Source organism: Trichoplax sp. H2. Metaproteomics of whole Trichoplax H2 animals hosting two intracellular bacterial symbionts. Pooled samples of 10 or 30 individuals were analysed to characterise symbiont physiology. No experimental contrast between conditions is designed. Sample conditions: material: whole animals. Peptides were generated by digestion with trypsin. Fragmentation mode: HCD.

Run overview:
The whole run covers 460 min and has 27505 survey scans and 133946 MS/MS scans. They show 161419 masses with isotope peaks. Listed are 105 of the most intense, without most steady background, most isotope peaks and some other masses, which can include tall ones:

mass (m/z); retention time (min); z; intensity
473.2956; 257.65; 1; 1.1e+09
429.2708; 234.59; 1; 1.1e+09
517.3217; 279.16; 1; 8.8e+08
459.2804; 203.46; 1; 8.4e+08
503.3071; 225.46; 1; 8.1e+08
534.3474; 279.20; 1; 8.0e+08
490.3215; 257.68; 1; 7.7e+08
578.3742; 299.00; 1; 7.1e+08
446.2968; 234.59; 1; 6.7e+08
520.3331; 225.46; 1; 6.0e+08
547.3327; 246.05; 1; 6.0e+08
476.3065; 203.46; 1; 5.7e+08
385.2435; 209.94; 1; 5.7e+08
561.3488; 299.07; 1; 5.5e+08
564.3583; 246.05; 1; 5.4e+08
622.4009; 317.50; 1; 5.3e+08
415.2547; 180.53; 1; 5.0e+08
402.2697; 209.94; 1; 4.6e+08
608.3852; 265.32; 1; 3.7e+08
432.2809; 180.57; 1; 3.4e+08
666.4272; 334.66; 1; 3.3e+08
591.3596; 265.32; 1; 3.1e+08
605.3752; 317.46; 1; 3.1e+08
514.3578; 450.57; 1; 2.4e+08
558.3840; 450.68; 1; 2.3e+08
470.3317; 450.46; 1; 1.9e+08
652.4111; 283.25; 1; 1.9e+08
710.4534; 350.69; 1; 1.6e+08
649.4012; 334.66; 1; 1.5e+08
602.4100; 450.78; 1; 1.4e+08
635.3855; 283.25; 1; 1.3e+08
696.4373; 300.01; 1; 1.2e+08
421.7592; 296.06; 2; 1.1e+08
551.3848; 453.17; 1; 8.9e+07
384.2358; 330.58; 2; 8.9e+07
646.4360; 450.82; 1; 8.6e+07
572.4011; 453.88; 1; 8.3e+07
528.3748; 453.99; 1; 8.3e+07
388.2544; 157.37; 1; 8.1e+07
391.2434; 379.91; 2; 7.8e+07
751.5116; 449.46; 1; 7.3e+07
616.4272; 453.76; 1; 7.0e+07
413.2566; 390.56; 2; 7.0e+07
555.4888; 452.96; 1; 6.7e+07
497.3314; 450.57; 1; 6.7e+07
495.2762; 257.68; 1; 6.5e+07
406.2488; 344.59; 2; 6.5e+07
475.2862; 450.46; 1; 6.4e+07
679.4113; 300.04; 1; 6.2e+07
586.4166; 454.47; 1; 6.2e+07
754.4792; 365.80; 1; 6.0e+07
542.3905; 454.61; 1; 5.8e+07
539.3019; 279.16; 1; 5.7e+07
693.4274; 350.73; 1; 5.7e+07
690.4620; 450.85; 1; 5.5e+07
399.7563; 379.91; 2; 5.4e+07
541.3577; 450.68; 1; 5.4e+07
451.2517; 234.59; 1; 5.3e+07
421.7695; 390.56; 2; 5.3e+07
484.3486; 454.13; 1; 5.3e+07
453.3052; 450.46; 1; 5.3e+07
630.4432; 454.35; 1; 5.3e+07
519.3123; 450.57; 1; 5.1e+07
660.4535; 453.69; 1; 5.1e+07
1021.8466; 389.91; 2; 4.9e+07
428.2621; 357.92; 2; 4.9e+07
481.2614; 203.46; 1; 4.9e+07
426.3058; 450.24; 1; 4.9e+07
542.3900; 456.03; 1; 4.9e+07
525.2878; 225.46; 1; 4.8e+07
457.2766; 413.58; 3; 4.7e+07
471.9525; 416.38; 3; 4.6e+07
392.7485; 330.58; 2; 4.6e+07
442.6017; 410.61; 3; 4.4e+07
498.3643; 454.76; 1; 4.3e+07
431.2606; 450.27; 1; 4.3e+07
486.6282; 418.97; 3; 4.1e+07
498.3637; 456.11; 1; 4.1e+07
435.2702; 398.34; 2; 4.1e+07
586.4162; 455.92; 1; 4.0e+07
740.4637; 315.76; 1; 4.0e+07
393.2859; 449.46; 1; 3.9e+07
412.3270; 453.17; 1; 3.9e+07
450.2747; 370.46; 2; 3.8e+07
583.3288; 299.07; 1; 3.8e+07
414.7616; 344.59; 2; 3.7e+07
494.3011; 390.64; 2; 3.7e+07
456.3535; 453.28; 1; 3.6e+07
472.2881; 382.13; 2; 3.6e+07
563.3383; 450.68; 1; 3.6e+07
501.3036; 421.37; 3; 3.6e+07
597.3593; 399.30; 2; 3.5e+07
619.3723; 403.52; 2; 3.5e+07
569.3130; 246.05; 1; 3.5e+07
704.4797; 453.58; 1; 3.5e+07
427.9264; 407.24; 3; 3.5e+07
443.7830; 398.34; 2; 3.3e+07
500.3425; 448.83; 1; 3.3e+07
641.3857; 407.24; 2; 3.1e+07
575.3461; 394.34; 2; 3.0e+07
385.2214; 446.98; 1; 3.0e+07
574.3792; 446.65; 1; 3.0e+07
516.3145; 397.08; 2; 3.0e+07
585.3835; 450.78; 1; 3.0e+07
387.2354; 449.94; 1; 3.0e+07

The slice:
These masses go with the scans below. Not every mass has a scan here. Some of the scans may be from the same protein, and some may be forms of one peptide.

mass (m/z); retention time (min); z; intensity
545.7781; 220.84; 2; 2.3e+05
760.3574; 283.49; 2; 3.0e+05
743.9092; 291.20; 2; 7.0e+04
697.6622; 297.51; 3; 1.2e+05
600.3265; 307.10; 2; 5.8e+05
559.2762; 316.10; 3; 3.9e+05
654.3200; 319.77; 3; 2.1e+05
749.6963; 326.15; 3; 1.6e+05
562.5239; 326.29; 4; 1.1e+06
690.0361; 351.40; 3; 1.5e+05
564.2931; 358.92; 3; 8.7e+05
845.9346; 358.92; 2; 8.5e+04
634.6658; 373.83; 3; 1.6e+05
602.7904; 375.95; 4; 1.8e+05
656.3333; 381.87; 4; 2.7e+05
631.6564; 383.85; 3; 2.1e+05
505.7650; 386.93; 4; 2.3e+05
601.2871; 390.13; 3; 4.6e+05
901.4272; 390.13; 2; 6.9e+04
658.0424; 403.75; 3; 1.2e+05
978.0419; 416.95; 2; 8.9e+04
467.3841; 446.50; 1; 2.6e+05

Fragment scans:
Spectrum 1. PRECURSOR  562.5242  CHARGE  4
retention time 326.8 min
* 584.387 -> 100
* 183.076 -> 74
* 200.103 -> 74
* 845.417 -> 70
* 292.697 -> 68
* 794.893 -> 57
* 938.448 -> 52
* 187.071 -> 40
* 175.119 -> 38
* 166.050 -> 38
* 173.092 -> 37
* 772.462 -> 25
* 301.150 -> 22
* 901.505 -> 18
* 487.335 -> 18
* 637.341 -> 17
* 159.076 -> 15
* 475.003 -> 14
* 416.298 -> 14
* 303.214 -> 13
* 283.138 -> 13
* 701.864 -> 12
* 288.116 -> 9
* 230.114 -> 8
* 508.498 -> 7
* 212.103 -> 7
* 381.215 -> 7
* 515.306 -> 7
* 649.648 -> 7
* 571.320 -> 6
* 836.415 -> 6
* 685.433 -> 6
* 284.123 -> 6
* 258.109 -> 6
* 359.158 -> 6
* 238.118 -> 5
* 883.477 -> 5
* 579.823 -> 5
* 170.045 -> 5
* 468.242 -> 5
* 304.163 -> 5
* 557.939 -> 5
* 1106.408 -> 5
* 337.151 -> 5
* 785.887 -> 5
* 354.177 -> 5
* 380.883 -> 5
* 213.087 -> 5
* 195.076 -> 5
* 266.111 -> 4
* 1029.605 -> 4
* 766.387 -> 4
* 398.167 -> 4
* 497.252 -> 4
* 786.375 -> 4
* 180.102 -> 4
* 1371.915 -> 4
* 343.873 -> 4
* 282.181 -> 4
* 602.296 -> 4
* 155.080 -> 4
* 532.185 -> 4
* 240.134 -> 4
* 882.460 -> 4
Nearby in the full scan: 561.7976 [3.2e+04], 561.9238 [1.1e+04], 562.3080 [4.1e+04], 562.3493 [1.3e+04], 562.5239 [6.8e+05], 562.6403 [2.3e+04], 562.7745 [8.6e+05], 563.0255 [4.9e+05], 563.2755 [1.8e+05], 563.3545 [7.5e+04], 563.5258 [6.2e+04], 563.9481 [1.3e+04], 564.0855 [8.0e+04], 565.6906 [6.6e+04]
Sequence: AQTAGETGEEDEKESTPALKR - firm, 99%
Peak labels: 175.119 y1, 303.214 y2, 416.298 y3, 487.335 y4, 584.387 y5, 292.697 y5++, 685.433 y6, 772.462 y7, 901.505 y8, 1029.605 y9, 515.306 y9++, 343.873 y9+++, 579.823 y10++, 637.341 y11++, 701.864 y12++, 468.242 y12+++, 766.387 y13++, 794.893 y14++, 845.417 y15++, 938.448 y17++, 649.648 y18+++, 200.103 b2, 301.150 b3, 785.887 y14-H2O++, 786.375 y14-NH3++, 836.415 y15-H2O++, 183.076 b2-NH3, 283.138 b3-H2O, 284.123 b3-NH3, 354.177 b4-H2O, 155.080 internal TA-H2O, 159.076 internal TG, 173.092 internal TA, 187.071 internal GE, 212.103 internal QT-H2O, 230.114 internal QT, 258.109 internal AGE, 282.181 internal PAL, 288.116 internal GET, 359.158 internal TAGE

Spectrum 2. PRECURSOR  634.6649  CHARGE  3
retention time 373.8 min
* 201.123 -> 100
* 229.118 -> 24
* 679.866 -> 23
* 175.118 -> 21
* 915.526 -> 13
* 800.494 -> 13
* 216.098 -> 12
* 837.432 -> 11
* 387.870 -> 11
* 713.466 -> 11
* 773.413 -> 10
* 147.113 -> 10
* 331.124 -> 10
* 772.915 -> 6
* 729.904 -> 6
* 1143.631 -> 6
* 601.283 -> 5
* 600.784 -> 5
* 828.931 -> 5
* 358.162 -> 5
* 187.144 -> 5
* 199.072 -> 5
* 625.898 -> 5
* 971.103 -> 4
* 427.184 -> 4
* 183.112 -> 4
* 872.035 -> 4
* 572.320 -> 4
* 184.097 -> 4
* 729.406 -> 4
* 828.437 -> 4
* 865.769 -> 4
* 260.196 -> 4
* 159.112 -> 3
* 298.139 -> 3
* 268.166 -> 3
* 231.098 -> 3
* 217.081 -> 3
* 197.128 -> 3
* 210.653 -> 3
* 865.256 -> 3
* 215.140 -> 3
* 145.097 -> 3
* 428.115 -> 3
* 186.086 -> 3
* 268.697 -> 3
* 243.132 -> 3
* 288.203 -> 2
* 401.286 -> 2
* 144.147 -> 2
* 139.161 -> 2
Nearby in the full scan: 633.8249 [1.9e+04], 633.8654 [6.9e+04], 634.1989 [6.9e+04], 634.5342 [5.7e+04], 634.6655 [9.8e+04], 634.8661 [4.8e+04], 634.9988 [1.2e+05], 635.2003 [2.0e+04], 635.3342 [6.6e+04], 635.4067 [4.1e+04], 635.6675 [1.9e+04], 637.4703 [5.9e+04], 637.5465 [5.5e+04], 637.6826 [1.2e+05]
Sequence: DLESVSQDIDSPSKLLR - firm, 99%
Peak labels: 175.118 y1, 288.203 y2, 401.286 y3, 713.466 y6, 800.494 y7, 915.526 y8, 1143.631 y10, 572.320 y10++, 679.866 y12++, 729.406 y13++, 772.915 y14++, 837.432 y15++, 229.118 b2, 358.162 b3, 828.437 y15-H2O++, 828.931 y15-NH3++, 427.184 b4-H2O, 201.123 a2, 199.072 internal ES-H2O, 215.140 internal LE-CO, 216.098 internal SQ, 217.081 internal ES, 243.132 internal LE, 331.124 internal SQD, 729.904 y13++ M+1, 773.413 y14++ M+1

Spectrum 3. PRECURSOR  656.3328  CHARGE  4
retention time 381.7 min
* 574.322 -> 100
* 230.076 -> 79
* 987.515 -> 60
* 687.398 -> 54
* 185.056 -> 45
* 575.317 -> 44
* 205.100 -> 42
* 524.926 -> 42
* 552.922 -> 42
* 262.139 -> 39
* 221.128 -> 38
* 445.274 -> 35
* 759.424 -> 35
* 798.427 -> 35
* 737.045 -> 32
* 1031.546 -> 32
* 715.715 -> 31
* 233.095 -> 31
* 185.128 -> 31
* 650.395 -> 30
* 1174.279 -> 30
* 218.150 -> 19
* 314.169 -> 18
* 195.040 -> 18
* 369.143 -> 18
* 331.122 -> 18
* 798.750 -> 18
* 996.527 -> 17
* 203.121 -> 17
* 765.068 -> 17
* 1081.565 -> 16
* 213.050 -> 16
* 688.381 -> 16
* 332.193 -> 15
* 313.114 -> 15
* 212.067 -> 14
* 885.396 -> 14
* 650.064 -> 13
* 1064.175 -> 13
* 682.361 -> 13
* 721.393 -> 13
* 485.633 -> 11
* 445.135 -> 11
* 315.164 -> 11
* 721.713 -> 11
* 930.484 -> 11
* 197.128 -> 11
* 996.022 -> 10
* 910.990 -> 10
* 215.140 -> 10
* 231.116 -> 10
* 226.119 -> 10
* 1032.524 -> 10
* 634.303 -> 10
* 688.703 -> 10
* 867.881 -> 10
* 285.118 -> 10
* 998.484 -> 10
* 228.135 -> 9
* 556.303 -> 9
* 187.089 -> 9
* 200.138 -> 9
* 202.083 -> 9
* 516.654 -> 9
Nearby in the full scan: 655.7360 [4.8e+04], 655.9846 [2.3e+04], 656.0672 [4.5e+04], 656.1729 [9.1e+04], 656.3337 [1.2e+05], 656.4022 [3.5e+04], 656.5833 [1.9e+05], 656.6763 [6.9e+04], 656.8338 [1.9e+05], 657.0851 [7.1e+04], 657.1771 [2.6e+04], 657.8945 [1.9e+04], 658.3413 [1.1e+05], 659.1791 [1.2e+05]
Sequence: DNTMVATAKEGKEFLGDQIELNAK - good, 90%
Peak labels: 218.150 y2, 332.193 y3, 445.274 y4, 574.322 y5, 687.398 y6, 930.484 y8, 987.515 y9, 996.022 y18++, 1031.546 y19++, 798.427 y22+++, 230.076 b2, 331.122 b3, 200.138 y2-H2O, 315.164 y3-NH3, 556.303 y5-H2O, 212.067 b2-H2O, 213.050 b2-NH3, 313.114 b3-H2O, 445.135 b4-NH3, 202.083 a2, 996.527 y18++ M+1

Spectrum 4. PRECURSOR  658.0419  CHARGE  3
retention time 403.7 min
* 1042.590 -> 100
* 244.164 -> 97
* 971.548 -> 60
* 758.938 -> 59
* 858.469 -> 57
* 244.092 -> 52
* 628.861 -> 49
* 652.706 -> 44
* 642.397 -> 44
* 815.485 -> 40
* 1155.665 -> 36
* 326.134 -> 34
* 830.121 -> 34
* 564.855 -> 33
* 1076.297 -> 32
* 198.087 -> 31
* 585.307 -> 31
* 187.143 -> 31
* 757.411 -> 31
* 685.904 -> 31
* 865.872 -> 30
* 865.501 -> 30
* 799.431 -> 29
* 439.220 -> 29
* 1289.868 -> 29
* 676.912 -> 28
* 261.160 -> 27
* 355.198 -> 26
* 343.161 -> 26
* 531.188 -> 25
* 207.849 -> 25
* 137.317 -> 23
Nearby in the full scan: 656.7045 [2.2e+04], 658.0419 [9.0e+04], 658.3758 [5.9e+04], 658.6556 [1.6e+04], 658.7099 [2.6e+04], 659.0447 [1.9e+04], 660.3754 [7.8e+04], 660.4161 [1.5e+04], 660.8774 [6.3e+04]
Sequence: QDVLFLTIALTDIREPK - firm, 99%
Peak labels: 244.164 y2, 642.397 y5, 757.411 y6, 858.469 y7, 971.548 y8, 1042.590 y9, 1155.665 y10, 628.861 y11++, 758.938 y13++, 815.485 y14++, 244.092 b2, 343.161 b3, 355.198 y3-H2O, 326.134 b3-NH3, 439.220 b4-NH3, 585.307 b5-H2O, 799.431 b7-H2O, 261.160 internal LF

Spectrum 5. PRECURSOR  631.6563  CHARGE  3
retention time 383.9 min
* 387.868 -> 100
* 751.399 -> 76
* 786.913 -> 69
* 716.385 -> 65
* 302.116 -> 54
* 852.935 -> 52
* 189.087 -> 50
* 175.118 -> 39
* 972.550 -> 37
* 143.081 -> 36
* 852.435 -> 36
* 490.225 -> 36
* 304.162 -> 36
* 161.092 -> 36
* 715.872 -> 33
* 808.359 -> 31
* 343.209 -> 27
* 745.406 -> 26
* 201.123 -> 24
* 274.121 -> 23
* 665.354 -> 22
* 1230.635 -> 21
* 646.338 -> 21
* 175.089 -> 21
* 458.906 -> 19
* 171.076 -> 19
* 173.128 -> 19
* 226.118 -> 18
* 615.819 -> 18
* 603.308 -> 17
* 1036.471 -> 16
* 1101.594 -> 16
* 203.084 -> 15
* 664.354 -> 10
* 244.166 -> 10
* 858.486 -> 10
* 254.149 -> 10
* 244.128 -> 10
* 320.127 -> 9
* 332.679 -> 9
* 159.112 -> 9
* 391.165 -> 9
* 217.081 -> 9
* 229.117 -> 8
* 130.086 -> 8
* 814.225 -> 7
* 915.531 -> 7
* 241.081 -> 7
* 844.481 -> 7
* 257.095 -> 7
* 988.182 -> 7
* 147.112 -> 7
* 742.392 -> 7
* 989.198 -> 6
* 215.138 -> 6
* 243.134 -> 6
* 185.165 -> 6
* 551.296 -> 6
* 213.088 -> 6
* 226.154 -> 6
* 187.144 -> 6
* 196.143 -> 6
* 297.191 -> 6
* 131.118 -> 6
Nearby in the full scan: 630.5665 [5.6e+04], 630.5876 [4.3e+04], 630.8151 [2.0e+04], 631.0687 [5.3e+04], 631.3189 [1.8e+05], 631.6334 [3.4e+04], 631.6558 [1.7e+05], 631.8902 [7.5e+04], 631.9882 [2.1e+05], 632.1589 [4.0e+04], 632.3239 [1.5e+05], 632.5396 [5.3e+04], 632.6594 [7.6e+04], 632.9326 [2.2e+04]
Sequence: STMAATVEEGAKLIGEER picked at isotope +1 - firm, 99%
Peak labels: 175.118 y1, 304.162 y2, 490.225 y4, 603.308 y5, 716.385 y6, 844.481 y7, 915.531 y8, 972.550 y9, 1101.594 y10, 551.296 y10++, 1230.635 y11, 615.819 y11++, 665.354 y12++, 715.872 y13++, 751.399 y14++, 786.913 y15++, 852.435 y16++, 189.087 b2, 320.127 b3, 391.165 b4, 742.392 y14-H2O++, 171.076 b2-H2O, 302.116 b3-H2O, 161.092 a2, 143.081 internal AA, 173.128 internal TV-CO, 175.089 internal MA-CO, 201.123 internal TV, 203.084 internal MA, 226.118 internal AAT-H2O, 229.117 internal VE, 244.128 internal AAT, 274.121 internal MAA, 852.935 y16++ M+1

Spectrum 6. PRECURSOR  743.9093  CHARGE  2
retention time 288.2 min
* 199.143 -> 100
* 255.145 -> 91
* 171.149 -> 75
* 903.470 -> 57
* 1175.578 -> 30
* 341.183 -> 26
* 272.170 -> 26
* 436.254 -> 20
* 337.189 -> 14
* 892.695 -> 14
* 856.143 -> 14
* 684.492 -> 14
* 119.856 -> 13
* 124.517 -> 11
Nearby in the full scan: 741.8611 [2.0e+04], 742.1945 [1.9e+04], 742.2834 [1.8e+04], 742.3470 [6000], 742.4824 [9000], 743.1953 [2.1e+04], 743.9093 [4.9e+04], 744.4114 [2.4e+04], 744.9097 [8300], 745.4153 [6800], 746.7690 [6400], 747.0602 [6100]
Sequence: VVLSGGAPLSTETQK - tentative, 60%
Peak labels: 903.470 y8, 1175.578 y12, 199.143 b2, 171.149 a2

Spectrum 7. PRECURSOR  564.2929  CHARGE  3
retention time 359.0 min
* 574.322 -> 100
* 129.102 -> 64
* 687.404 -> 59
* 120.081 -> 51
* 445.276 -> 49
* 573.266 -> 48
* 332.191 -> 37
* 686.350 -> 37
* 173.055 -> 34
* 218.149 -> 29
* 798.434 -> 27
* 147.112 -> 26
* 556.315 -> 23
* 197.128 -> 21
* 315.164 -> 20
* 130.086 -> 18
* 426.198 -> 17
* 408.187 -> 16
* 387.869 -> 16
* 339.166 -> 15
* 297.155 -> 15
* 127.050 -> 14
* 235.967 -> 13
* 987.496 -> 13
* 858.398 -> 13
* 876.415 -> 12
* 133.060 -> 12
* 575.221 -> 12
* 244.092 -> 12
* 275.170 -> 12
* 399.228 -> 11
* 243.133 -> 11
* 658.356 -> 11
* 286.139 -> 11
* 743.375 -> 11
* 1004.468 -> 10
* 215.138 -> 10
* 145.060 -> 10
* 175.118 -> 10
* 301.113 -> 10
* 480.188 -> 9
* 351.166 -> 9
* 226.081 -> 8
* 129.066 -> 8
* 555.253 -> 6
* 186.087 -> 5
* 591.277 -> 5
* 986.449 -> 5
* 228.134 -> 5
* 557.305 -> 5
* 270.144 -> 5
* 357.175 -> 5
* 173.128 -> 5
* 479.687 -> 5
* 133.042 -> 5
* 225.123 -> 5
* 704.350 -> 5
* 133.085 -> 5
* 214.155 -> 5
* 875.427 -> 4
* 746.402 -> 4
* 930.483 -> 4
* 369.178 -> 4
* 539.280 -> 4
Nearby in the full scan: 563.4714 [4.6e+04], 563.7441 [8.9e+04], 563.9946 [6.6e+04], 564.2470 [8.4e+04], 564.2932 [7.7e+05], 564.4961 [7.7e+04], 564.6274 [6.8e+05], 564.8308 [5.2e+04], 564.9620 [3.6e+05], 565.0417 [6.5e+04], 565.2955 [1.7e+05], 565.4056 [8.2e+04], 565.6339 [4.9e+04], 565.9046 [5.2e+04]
Against scan 3, this peptide measures about 931.45 Da lighter. The peaks in common include that scan's y2, y3, y4, y5, y6, y8 and y9.
Sequence: EGKEFLGDQIELNAK - firm, 99%
Peak labels: 147.112 y1, 218.149 y2, 332.191 y3, 445.276 y4, 574.322 y5, 687.404 y6, 930.483 y8, 987.496 y9, 315.164 b3, 591.277 b5, 704.350 b6, 876.415 b8, 1004.468 b9, 129.102 y1-H2O, 130.086 y1-NH3, 556.315 y5-H2O, 798.434 y7-NH3, 399.228 y7-H2O++, 297.155 b3-H2O, 426.198 b4-H2O, 573.266 b5-H2O, 686.350 b6-H2O, 743.375 b7-H2O, 858.398 b8-H2O, 986.449 b9-H2O, 145.060 internal GD-CO, 173.055 internal GD, 186.087 internal NA, 215.138 internal IE-CO, 225.123 internal IE-H2O, 228.134 internal LN, 243.133 internal IE, 244.092 internal DQ, 286.139 internal LGD, 301.113 internal GDQ, 357.175 internal DQI, 120.081 imm(F)

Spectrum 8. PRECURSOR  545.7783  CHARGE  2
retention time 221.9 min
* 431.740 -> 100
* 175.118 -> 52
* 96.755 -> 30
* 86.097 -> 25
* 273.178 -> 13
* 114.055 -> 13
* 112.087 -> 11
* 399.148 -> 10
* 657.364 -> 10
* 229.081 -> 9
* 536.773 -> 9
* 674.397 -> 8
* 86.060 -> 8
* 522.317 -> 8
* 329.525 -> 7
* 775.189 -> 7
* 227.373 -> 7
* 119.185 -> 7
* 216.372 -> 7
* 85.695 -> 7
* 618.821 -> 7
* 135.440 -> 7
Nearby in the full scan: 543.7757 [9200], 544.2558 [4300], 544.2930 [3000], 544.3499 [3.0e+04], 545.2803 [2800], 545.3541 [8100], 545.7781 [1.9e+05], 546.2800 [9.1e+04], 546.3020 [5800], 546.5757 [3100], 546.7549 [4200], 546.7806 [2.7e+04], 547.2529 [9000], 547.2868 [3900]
Sequence: (+42.01)-ADSTETLRR - firm, 99%
Peak labels: 175.118 y1, 273.178 y4++, 674.397 y5, 431.740 y7++, 114.055 b1, 229.081 b2, 657.364 y5-NH3, 399.148 b4-H2O, 86.060 a1, 536.773 prec-H2O++, 86.097 imm(L/I), 112.087 imm(R-NH3)

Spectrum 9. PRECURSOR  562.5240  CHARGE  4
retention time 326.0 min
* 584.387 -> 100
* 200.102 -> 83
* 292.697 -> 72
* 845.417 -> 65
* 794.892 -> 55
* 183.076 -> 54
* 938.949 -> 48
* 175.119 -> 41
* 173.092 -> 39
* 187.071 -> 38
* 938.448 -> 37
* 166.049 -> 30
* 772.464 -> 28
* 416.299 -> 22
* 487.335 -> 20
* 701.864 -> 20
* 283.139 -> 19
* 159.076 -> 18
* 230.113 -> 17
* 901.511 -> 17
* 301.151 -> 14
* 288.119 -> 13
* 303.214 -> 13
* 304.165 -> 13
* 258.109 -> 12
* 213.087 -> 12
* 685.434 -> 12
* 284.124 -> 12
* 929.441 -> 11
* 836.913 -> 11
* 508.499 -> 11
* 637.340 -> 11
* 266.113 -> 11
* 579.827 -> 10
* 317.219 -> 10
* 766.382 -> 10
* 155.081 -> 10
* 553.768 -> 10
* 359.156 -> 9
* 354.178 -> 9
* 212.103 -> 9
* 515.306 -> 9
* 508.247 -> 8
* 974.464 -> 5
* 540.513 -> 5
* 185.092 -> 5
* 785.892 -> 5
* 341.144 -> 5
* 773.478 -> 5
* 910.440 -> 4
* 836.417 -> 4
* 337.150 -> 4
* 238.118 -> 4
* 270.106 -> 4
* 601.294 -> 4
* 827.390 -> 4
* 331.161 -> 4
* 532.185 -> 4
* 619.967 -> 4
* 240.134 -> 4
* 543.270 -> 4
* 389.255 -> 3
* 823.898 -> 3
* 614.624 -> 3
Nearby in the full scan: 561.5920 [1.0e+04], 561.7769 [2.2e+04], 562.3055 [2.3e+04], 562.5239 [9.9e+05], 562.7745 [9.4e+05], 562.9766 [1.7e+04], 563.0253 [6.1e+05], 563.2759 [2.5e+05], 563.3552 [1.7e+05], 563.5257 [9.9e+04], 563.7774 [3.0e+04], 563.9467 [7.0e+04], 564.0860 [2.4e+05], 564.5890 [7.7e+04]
The same precursor as scan 1. The peaks in common include that scan's y9++, y10++, y11++, y12++, y13++, y14++, y15++ and y17++.
Sequence: AQTAGETGEEDEKESTPALKR - firm, 99%
Peak labels: 175.119 y1, 303.214 y2, 416.299 y3, 487.335 y4, 584.387 y5, 292.697 y5++, 685.434 y6, 772.464 y7, 901.511 y8, 515.306 y9++, 579.827 y10++, 637.340 y11++, 701.864 y12++, 766.382 y13++, 794.892 y14++, 845.417 y15++, 938.448 y17++, 200.102 b2, 301.151 b3, 785.892 y14-H2O++, 836.417 y15-H2O++, 929.441 y17-H2O++, 183.076 b2-NH3, 283.139 b3-H2O, 284.124 b3-NH3, 354.178 b4-H2O, 155.081 internal TA-H2O, 159.076 internal TG, 173.092 internal TA, 187.071 internal GE, 212.103 internal QT-H2O, 230.113 internal QT, 258.109 internal AGE, 270.106 internal GET-H2O, 288.119 internal GET, 359.156 internal TAGE, 938.949 y17++ M+1

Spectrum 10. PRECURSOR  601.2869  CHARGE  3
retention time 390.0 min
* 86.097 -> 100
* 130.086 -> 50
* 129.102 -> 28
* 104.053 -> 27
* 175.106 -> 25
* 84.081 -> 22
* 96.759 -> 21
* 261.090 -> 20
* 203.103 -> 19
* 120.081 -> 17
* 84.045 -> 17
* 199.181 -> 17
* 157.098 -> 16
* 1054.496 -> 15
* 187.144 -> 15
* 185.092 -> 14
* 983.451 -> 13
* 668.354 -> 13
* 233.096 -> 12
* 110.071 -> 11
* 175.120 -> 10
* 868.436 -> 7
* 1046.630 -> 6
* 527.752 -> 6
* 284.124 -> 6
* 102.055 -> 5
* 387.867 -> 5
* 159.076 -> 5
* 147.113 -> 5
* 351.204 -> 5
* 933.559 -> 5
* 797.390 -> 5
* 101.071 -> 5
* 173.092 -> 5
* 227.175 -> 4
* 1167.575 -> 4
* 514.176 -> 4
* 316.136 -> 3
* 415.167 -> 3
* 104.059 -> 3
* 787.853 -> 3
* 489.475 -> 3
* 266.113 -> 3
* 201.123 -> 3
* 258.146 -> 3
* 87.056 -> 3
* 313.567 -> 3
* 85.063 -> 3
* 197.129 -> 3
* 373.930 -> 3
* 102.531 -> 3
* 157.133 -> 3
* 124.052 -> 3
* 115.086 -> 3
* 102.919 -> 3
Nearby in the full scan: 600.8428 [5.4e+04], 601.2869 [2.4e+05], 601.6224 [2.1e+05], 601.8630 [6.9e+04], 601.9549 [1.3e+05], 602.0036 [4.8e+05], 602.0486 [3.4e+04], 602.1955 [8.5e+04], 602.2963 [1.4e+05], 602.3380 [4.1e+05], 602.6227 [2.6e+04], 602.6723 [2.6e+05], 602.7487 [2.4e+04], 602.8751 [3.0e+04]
Sequence: TTMEATIADAESFMKR - firm, 99%
Peak labels: 175.120 y1, 668.354 y5, 797.390 y6, 868.436 y7, 983.451 y8, 1054.496 y9, 527.752 y9++, 1167.575 y10, 203.103 b2, 185.092 b2-H2O, 316.136 b3-H2O, 175.106 a2, 173.092 internal AT, 233.096 internal TM, 261.090 internal ME, 84.045 imm(E-H2O), 84.081 imm(K-NH3), 86.097 imm(L/I), 102.055 imm(E), 104.053 imm(M), 120.081 imm(F)

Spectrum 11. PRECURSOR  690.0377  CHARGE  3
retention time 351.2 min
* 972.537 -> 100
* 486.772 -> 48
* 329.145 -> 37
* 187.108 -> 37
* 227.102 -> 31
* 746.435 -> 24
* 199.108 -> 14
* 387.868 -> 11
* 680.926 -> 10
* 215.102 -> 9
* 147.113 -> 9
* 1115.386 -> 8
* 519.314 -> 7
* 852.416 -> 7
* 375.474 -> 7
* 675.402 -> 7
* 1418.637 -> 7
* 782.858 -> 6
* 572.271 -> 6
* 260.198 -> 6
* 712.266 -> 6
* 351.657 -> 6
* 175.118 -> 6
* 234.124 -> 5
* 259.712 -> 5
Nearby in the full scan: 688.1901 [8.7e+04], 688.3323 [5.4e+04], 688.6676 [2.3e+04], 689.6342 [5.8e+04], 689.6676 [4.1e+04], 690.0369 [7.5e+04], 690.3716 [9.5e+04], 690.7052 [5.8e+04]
Sequence: DVNIEQLQGVPEAGVGTLTK - good, 90%
Peak labels: 147.113 y1, 519.314 y5, 675.402 y7, 746.435 y8, 972.537 y10, 486.772 y10++, 215.102 b2, 329.145 b3, 187.108 a2, 199.108 internal PE-CO, 227.102 internal PE

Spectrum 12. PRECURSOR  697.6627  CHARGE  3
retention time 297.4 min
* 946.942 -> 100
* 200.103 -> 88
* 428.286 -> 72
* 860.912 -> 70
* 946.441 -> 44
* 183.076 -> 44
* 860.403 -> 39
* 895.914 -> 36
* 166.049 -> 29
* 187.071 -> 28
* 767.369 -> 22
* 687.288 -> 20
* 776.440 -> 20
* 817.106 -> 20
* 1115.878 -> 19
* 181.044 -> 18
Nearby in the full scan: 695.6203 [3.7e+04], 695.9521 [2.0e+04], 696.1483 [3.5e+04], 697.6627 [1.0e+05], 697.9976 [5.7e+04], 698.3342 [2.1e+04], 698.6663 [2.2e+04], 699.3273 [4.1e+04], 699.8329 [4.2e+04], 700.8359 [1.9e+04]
Against scan 9, the neutral mass is about 156.10 Da lighter. The peaks in common include that scan's b2. Shifted by that mass, divided by the ion's charge: that scan's y5 to 428.286 (y4 here), y15++ to 767.369 (y14++ here), y17++ to 860.403 (y16++ here).
Sequence: AQTAGETGEEDEKESTPALK - good, 90%
Peak labels: 428.286 y4, 767.369 y14++, 860.403 y16++, 895.914 y17++, 946.441 y18++, 200.103 b2, 183.076 b2-NH3, 187.071 internal GE, 860.912 y16++ M+1, 946.942 y18++ M+1

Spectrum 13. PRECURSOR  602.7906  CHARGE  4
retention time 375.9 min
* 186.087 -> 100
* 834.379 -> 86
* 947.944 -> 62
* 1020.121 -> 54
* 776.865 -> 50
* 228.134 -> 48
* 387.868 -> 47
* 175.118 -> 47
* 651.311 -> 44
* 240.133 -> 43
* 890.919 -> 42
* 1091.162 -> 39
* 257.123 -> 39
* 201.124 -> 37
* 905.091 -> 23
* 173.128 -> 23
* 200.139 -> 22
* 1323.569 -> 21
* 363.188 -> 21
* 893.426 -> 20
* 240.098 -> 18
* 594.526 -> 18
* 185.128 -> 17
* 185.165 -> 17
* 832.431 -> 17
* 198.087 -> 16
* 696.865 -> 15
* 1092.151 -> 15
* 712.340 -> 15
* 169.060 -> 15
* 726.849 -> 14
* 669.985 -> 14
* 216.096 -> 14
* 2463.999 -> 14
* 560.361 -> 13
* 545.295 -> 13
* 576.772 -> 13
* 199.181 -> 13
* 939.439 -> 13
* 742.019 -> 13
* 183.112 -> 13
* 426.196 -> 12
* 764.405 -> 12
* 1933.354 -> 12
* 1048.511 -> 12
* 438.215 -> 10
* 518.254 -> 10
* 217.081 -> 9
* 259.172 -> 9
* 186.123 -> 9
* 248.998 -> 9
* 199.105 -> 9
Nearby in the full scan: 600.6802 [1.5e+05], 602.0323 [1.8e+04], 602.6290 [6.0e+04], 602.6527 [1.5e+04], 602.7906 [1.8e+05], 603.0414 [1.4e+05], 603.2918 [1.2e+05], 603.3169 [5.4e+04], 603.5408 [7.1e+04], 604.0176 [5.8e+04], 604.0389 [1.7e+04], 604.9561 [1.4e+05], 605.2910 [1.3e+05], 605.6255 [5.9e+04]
Sequence: NAAGSLNIDTKDWEELC(+57.02)KSEK - firm, 99%
Peak labels: 363.188 y3, 651.311 y5, 764.405 y6, 893.426 y7, 1323.569 y10, 776.865 y12++, 518.254 y12+++, 834.379 y13++, 890.919 y14++, 947.944 y15++, 669.985 y16+++, 186.087 b2, 257.123 b3, 438.215 y7-H2O++, 169.060 b2-NH3, 240.098 b3-NH3, 939.439 b10-H2O, 173.128 internal SL-CO, 183.112 internal SL-H2O, 198.087 internal AGS-H2O, 200.139 internal LN-CO, 201.124 internal SL, 216.096 internal AGS, 217.081 internal DT, 228.134 internal LN

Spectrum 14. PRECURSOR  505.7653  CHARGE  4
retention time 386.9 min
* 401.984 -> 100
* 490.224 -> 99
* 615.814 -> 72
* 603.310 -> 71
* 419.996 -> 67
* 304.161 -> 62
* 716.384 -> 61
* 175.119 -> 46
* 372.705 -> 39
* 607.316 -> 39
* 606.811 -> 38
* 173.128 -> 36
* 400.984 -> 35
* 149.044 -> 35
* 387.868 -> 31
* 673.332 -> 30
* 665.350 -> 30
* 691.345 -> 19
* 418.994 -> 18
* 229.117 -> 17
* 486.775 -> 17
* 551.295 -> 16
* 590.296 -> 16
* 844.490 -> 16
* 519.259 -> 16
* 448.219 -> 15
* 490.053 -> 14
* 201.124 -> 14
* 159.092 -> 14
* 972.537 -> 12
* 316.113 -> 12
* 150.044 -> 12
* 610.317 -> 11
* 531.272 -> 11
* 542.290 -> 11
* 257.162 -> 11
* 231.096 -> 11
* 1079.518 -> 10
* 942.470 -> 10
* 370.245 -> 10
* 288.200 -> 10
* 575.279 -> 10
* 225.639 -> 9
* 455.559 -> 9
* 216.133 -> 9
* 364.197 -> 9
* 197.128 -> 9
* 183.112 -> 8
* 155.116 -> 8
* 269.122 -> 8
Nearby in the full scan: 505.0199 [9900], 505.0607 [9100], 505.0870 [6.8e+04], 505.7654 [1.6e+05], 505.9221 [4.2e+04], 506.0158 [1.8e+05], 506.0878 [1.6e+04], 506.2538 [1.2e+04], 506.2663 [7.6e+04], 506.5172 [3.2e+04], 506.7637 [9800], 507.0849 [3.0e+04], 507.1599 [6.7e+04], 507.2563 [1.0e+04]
Sequence: KSTMAATVEEGAKLIGEER - firm, 99%
Peak labels: 175.119 y1, 304.161 y2, 490.224 y4, 603.310 y5, 716.384 y6, 844.490 y7, 972.537 y9, 486.775 y9++, 551.295 y10++, 615.814 y11++, 665.350 y12++, 216.133 b2, 159.092 b3++, 448.219 b4, 519.259 b5, 590.296 b6, 691.345 b7, 542.290 y10-H2O++, 606.811 y11-H2O++, 607.316 y11-NH3++, 673.332 b7-H2O, 173.128 internal TV-CO, 183.112 internal TV-H2O, 201.124 internal TV, 229.117 internal VE, 316.113 internal EEG, 370.245 internal GAKL

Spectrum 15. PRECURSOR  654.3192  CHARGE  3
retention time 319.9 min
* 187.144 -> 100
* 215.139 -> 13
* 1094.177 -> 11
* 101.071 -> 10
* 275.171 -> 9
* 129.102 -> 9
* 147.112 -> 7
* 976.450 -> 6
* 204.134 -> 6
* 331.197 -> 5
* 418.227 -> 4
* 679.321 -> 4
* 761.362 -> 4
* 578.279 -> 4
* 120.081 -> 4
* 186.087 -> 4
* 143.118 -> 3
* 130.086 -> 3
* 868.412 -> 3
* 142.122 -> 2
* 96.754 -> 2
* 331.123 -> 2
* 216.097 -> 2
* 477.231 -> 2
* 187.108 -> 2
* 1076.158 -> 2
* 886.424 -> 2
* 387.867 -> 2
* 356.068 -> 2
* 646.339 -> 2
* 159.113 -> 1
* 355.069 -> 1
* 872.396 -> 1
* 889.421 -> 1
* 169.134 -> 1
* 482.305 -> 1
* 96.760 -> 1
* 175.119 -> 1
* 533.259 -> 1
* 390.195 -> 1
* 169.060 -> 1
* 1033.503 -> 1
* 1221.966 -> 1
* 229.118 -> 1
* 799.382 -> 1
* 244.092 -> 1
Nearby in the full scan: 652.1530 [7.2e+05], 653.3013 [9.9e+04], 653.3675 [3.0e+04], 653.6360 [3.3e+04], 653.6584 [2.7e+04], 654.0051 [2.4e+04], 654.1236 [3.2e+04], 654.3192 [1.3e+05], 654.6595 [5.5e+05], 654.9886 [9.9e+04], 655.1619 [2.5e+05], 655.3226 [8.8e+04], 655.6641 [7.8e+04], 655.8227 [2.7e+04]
Sequence: GQQKDLESVSQDIDSPSK - firm, 99%
Peak labels: 147.112 y1, 331.197 y3, 418.227 y4, 533.259 y5, 646.339 y6, 761.362 y7, 889.421 y8, 976.450 y9, 186.087 b2, 799.382 b7, 886.424 b8, 129.102 y1-H2O, 130.086 y1-NH3, 872.396 y8-NH3, 169.060 b2-NH3, 868.412 b8-H2O, 101.071 imm(Q)

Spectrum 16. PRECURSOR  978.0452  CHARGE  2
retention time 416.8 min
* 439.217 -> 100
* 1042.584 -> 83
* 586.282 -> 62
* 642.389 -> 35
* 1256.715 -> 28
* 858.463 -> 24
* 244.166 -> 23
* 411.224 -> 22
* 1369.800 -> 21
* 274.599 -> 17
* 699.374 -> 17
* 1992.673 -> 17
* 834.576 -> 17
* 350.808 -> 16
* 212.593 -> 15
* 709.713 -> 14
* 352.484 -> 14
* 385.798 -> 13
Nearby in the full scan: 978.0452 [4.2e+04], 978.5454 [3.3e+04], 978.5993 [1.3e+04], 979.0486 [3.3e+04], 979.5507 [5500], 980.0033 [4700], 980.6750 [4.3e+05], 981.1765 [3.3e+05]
Compared with scan 4, the neutral mass is about 17.03 Da lighter. The peaks in common include that scan's y2, y5, y7 and y9.
Sequence: (-17.03)-QDVLFLTIALTDIREPK - good, 90%
Peak labels: 244.166 y2, 642.389 y5, 858.463 y7, 1042.584 y9, 1256.715 y11, 1369.800 y12, 439.217 b4, 586.282 b5, 699.374 b6, 411.224 a4

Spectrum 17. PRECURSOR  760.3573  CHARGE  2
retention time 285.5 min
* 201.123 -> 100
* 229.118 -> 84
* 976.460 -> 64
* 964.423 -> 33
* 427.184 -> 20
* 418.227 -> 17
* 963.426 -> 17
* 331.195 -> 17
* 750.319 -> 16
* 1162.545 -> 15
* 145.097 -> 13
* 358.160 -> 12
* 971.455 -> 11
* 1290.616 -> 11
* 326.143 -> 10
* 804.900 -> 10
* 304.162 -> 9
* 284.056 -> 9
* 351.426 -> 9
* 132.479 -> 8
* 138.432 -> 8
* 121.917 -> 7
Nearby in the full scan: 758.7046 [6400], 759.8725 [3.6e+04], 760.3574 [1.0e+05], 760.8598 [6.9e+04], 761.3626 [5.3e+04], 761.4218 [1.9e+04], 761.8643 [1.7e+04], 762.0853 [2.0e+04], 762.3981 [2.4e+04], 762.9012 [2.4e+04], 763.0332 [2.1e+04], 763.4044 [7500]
Against scan 2, the neutral mass is about 382.27 Da lighter. The peaks in common include scan 2's b2 and b3. Moved by the same mass: scan 2's y6 to 331.195 (y3 here), y7 to 418.227 (y4 here).
Sequence: DLESVSQDIDSPSK - good, 90%
Peak labels: 331.195 y3, 418.227 y4, 976.460 y9, 1162.545 y11, 229.118 b2, 358.160 b3, 427.184 b4-H2O, 201.123 a2

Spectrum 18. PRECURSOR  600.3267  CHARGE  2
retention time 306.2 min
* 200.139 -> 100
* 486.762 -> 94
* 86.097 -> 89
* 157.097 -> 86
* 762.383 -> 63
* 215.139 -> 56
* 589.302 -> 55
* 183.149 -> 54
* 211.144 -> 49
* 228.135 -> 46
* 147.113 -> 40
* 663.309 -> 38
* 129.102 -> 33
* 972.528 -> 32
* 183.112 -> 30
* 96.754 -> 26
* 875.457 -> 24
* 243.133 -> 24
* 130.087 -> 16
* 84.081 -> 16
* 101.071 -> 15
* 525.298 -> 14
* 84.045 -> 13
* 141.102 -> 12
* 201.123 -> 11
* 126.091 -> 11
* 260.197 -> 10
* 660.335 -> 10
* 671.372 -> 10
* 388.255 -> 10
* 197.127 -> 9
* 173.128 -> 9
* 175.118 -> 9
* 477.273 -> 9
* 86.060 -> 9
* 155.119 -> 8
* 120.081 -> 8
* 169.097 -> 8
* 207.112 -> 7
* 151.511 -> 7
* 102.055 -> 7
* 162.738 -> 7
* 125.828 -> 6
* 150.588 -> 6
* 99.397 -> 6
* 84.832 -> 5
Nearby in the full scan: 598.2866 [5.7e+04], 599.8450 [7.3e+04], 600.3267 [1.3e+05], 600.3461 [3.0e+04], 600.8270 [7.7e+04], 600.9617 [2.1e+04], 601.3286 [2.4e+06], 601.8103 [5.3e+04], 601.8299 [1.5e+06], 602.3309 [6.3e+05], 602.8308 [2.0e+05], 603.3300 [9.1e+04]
Sequence: VGAPLVC(+57.02)NEIK - firm, 99%
Peak labels: 147.113 y1, 260.197 y2, 663.309 y5, 762.383 y6, 875.457 y7, 972.528 y8, 486.762 y8++, 157.097 b2, 228.135 b3, 130.087 y1-NH3, 129.102 a2, 200.139 a3, 141.102 internal AP-CO, 169.097 internal AP, 183.149 internal PL-CO, 211.144 internal PL, 215.139 internal EI-CO, 243.133 internal EI, 84.045 imm(E-H2O), 84.081 imm(K-NH3), 86.097 imm(L/I), 102.055 imm(E)

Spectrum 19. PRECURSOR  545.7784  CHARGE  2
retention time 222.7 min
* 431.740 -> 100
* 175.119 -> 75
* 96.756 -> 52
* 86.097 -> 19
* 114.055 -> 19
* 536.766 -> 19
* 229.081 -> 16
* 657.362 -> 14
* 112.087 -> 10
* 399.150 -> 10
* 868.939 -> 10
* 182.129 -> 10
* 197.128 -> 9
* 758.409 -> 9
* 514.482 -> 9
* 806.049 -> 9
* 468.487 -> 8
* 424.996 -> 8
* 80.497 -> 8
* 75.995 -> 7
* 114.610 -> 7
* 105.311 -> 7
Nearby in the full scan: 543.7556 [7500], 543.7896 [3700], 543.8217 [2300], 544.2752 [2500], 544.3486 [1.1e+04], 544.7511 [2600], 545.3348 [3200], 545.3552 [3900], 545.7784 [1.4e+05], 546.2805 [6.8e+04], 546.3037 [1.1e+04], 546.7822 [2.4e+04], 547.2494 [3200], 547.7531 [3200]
The same precursor as scan 8. Recurring here: scan 8's b1, b2, y1 and y7++.
Sequence: (+42.01)-ADSTETLRR - good, 90%
Peak labels: 175.119 y1, 431.740 y7++, 114.055 b1, 229.081 b2, 657.362 y5-NH3, 758.409 y6-NH3, 399.150 b4-H2O, 536.766 prec-H2O++, 86.097 imm(L/I), 112.087 imm(R-NH3)

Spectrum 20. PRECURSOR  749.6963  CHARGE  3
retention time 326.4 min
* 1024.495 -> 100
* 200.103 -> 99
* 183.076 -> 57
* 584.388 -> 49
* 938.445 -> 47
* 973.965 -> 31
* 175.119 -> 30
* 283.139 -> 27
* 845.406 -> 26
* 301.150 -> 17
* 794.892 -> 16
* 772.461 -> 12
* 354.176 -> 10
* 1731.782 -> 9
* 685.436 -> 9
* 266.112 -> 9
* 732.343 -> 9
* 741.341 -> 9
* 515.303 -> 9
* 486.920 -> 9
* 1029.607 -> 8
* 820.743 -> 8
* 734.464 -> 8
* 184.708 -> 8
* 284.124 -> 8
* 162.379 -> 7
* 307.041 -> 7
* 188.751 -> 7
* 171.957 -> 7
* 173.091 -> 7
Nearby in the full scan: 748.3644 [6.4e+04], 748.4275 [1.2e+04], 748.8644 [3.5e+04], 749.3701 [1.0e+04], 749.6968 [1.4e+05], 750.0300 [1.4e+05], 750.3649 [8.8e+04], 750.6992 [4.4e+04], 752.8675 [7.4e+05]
The same neutral mass as scan 9, in a different charge state and at about the same time. The peaks in common include that scan's y1, y5, y6, y7, y9++, y14++, y15++ and y17++.
Sequence: AQTAGETGEEDEKESTPALKR - firm, 99%
Peak labels: 175.119 y1, 584.388 y5, 685.436 y6, 772.461 y7, 1029.607 y9, 515.303 y9++, 794.892 y14++, 845.406 y15++, 938.445 y17++, 973.965 y18++, 1024.495 y19++, 200.103 b2, 301.150 b3, 183.076 b2-NH3, 283.139 b3-H2O, 284.124 b3-NH3, 354.176 b4-H2O, 173.091 internal TA

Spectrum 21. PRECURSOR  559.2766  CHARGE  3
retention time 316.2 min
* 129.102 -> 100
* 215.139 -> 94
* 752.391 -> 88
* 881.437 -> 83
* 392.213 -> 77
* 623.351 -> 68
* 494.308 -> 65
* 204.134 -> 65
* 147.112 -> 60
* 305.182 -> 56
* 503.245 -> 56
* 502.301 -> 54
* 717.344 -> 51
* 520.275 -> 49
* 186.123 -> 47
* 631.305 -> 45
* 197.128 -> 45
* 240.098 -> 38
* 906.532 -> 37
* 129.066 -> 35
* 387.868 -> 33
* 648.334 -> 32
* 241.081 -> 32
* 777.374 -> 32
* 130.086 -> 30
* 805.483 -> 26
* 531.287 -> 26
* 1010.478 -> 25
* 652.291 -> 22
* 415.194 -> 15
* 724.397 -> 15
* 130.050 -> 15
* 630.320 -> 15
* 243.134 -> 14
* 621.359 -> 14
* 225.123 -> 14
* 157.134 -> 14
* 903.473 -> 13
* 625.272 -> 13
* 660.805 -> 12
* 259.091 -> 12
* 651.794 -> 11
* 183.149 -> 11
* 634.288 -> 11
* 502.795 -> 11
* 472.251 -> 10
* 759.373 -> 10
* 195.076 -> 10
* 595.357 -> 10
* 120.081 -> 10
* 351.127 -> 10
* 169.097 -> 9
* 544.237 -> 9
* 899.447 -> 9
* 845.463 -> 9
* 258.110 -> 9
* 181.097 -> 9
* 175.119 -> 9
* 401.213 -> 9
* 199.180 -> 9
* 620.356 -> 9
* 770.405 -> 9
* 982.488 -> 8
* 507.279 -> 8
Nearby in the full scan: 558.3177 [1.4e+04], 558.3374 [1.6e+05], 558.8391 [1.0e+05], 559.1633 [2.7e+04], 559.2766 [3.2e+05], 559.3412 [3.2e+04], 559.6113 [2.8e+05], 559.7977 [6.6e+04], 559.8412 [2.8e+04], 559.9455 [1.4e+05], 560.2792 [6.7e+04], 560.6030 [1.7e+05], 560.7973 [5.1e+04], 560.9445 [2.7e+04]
Sequence: ELLREEEEQQSTGK - firm, 99%
Peak labels: 147.112 y1, 204.134 y2, 305.182 y3, 392.213 y4, 520.275 y5, 648.334 y6, 777.374 y7, 660.805 y11++, 717.344 y12++, 243.134 b2, 770.405 b6, 899.447 b7, 129.102 y1-H2O, 130.086 y1-NH3, 186.123 y2-H2O, 503.245 y5-NH3, 630.320 y6-H2O, 631.305 y6-NH3, 651.794 y11-H2O++, 652.291 y11-NH3++, 225.123 b2-H2O, 494.308 b4-H2O, 623.351 b5-H2O, 752.391 b6-H2O, 881.437 b7-H2O, 1010.478 b8-H2O, 634.288 b10-NH3++, 215.139 a2, 240.098 internal EQ-H2O, 241.081 internal EE-H2O, 258.110 internal EQ, 259.091 internal EE, 415.194 internal REE, 544.237 internal REEE

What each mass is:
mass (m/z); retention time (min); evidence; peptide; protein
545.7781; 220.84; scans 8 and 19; (+42.01)-ADSTETLRR; Uncharacterized protein (B3S004)
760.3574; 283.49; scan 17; DLESVSQDIDSPSK; Uncharacterized protein (B3S004)
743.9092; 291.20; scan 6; VVLSGGAPLSTETQK (uncertain); long-chain-fatty-acid--CoA ligase (B3RIX4), if the peptide is right
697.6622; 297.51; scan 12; AQTAGETGEEDEKESTPALK; Uncharacterized protein (B3S004)
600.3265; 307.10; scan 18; VGAPLVC(+57.02)NEIK; long-chain-fatty-acid--CoA ligase (B3RIX4)
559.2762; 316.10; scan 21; ELLREEEEQQSTGK; long-chain-fatty-acid--CoA ligase (B3RIX4)
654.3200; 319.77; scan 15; GQQKDLESVSQDIDSPSK; Uncharacterized protein (B3S004)
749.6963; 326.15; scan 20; AQTAGETGEEDEKESTPALKR; Uncharacterized protein (B3S004)
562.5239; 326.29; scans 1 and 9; AQTAGETGEEDEKESTPALKR; Uncharacterized protein (B3S004)
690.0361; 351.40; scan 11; DVNIEQLQGVPEAGVGTLTK; long-chain-fatty-acid--CoA ligase (B3RIX4)
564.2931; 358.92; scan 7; EGKEFLGDQIELNAK; Uncharacterized protein (B3S004)
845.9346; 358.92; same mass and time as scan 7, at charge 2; EGKEFLGDQIELNAK; Uncharacterized protein (B3S004)
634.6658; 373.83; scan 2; DLESVSQDIDSPSKLLR; Uncharacterized protein (B3S004)
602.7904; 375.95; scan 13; NAAGSLNIDTKDWEELC(+57.02)KSEK; long-chain-fatty-acid--CoA ligase (B3RIX4)
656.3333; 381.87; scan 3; DNTMVATAKEGKEFLGDQIELNAK; Uncharacterized protein (B3S004)
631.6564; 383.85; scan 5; STMAATVEEGAKLIGEER picked at isotope +1; Uncharacterized protein (B3S004)
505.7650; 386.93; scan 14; KSTMAATVEEGAKLIGEER; Uncharacterized protein (B3S004)
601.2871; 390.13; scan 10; TTMEATIADAESFMKR; Uncharacterized protein (B3S004)
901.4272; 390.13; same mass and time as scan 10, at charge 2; TTMEATIADAESFMKR; Uncharacterized protein (B3S004)
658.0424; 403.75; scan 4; QDVLFLTIALTDIREPK; CS domain-containing protein (B3RT98)
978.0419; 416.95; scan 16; (-17.03)-QDVLFLTIALTDIREPK; CS domain-containing protein (B3RT98)
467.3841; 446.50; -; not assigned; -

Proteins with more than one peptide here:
- Scans 1, 2, 3, 5, 7, 8, 9, 10, 12, 14, 15, 17, 19 and 20: 11 peptides of Uncharacterized protein (TRIADDRAFT_64030, B3S004, Trichoplax adhaerens). These scans cover residues 2-34, 37-76, 82-102 and 150-165 of its 193 residues.
- Scans 11, 13, 18 and 21: 4 peptides of long-chain-fatty-acid--CoA ligase (TRIADDRAFT_36885, B3RIX4, Trichoplax adhaerens). These scans cover residues 60-79, 98-111, 487-497 and 623-643 of its 708 residues. Scan 6 may belong here too.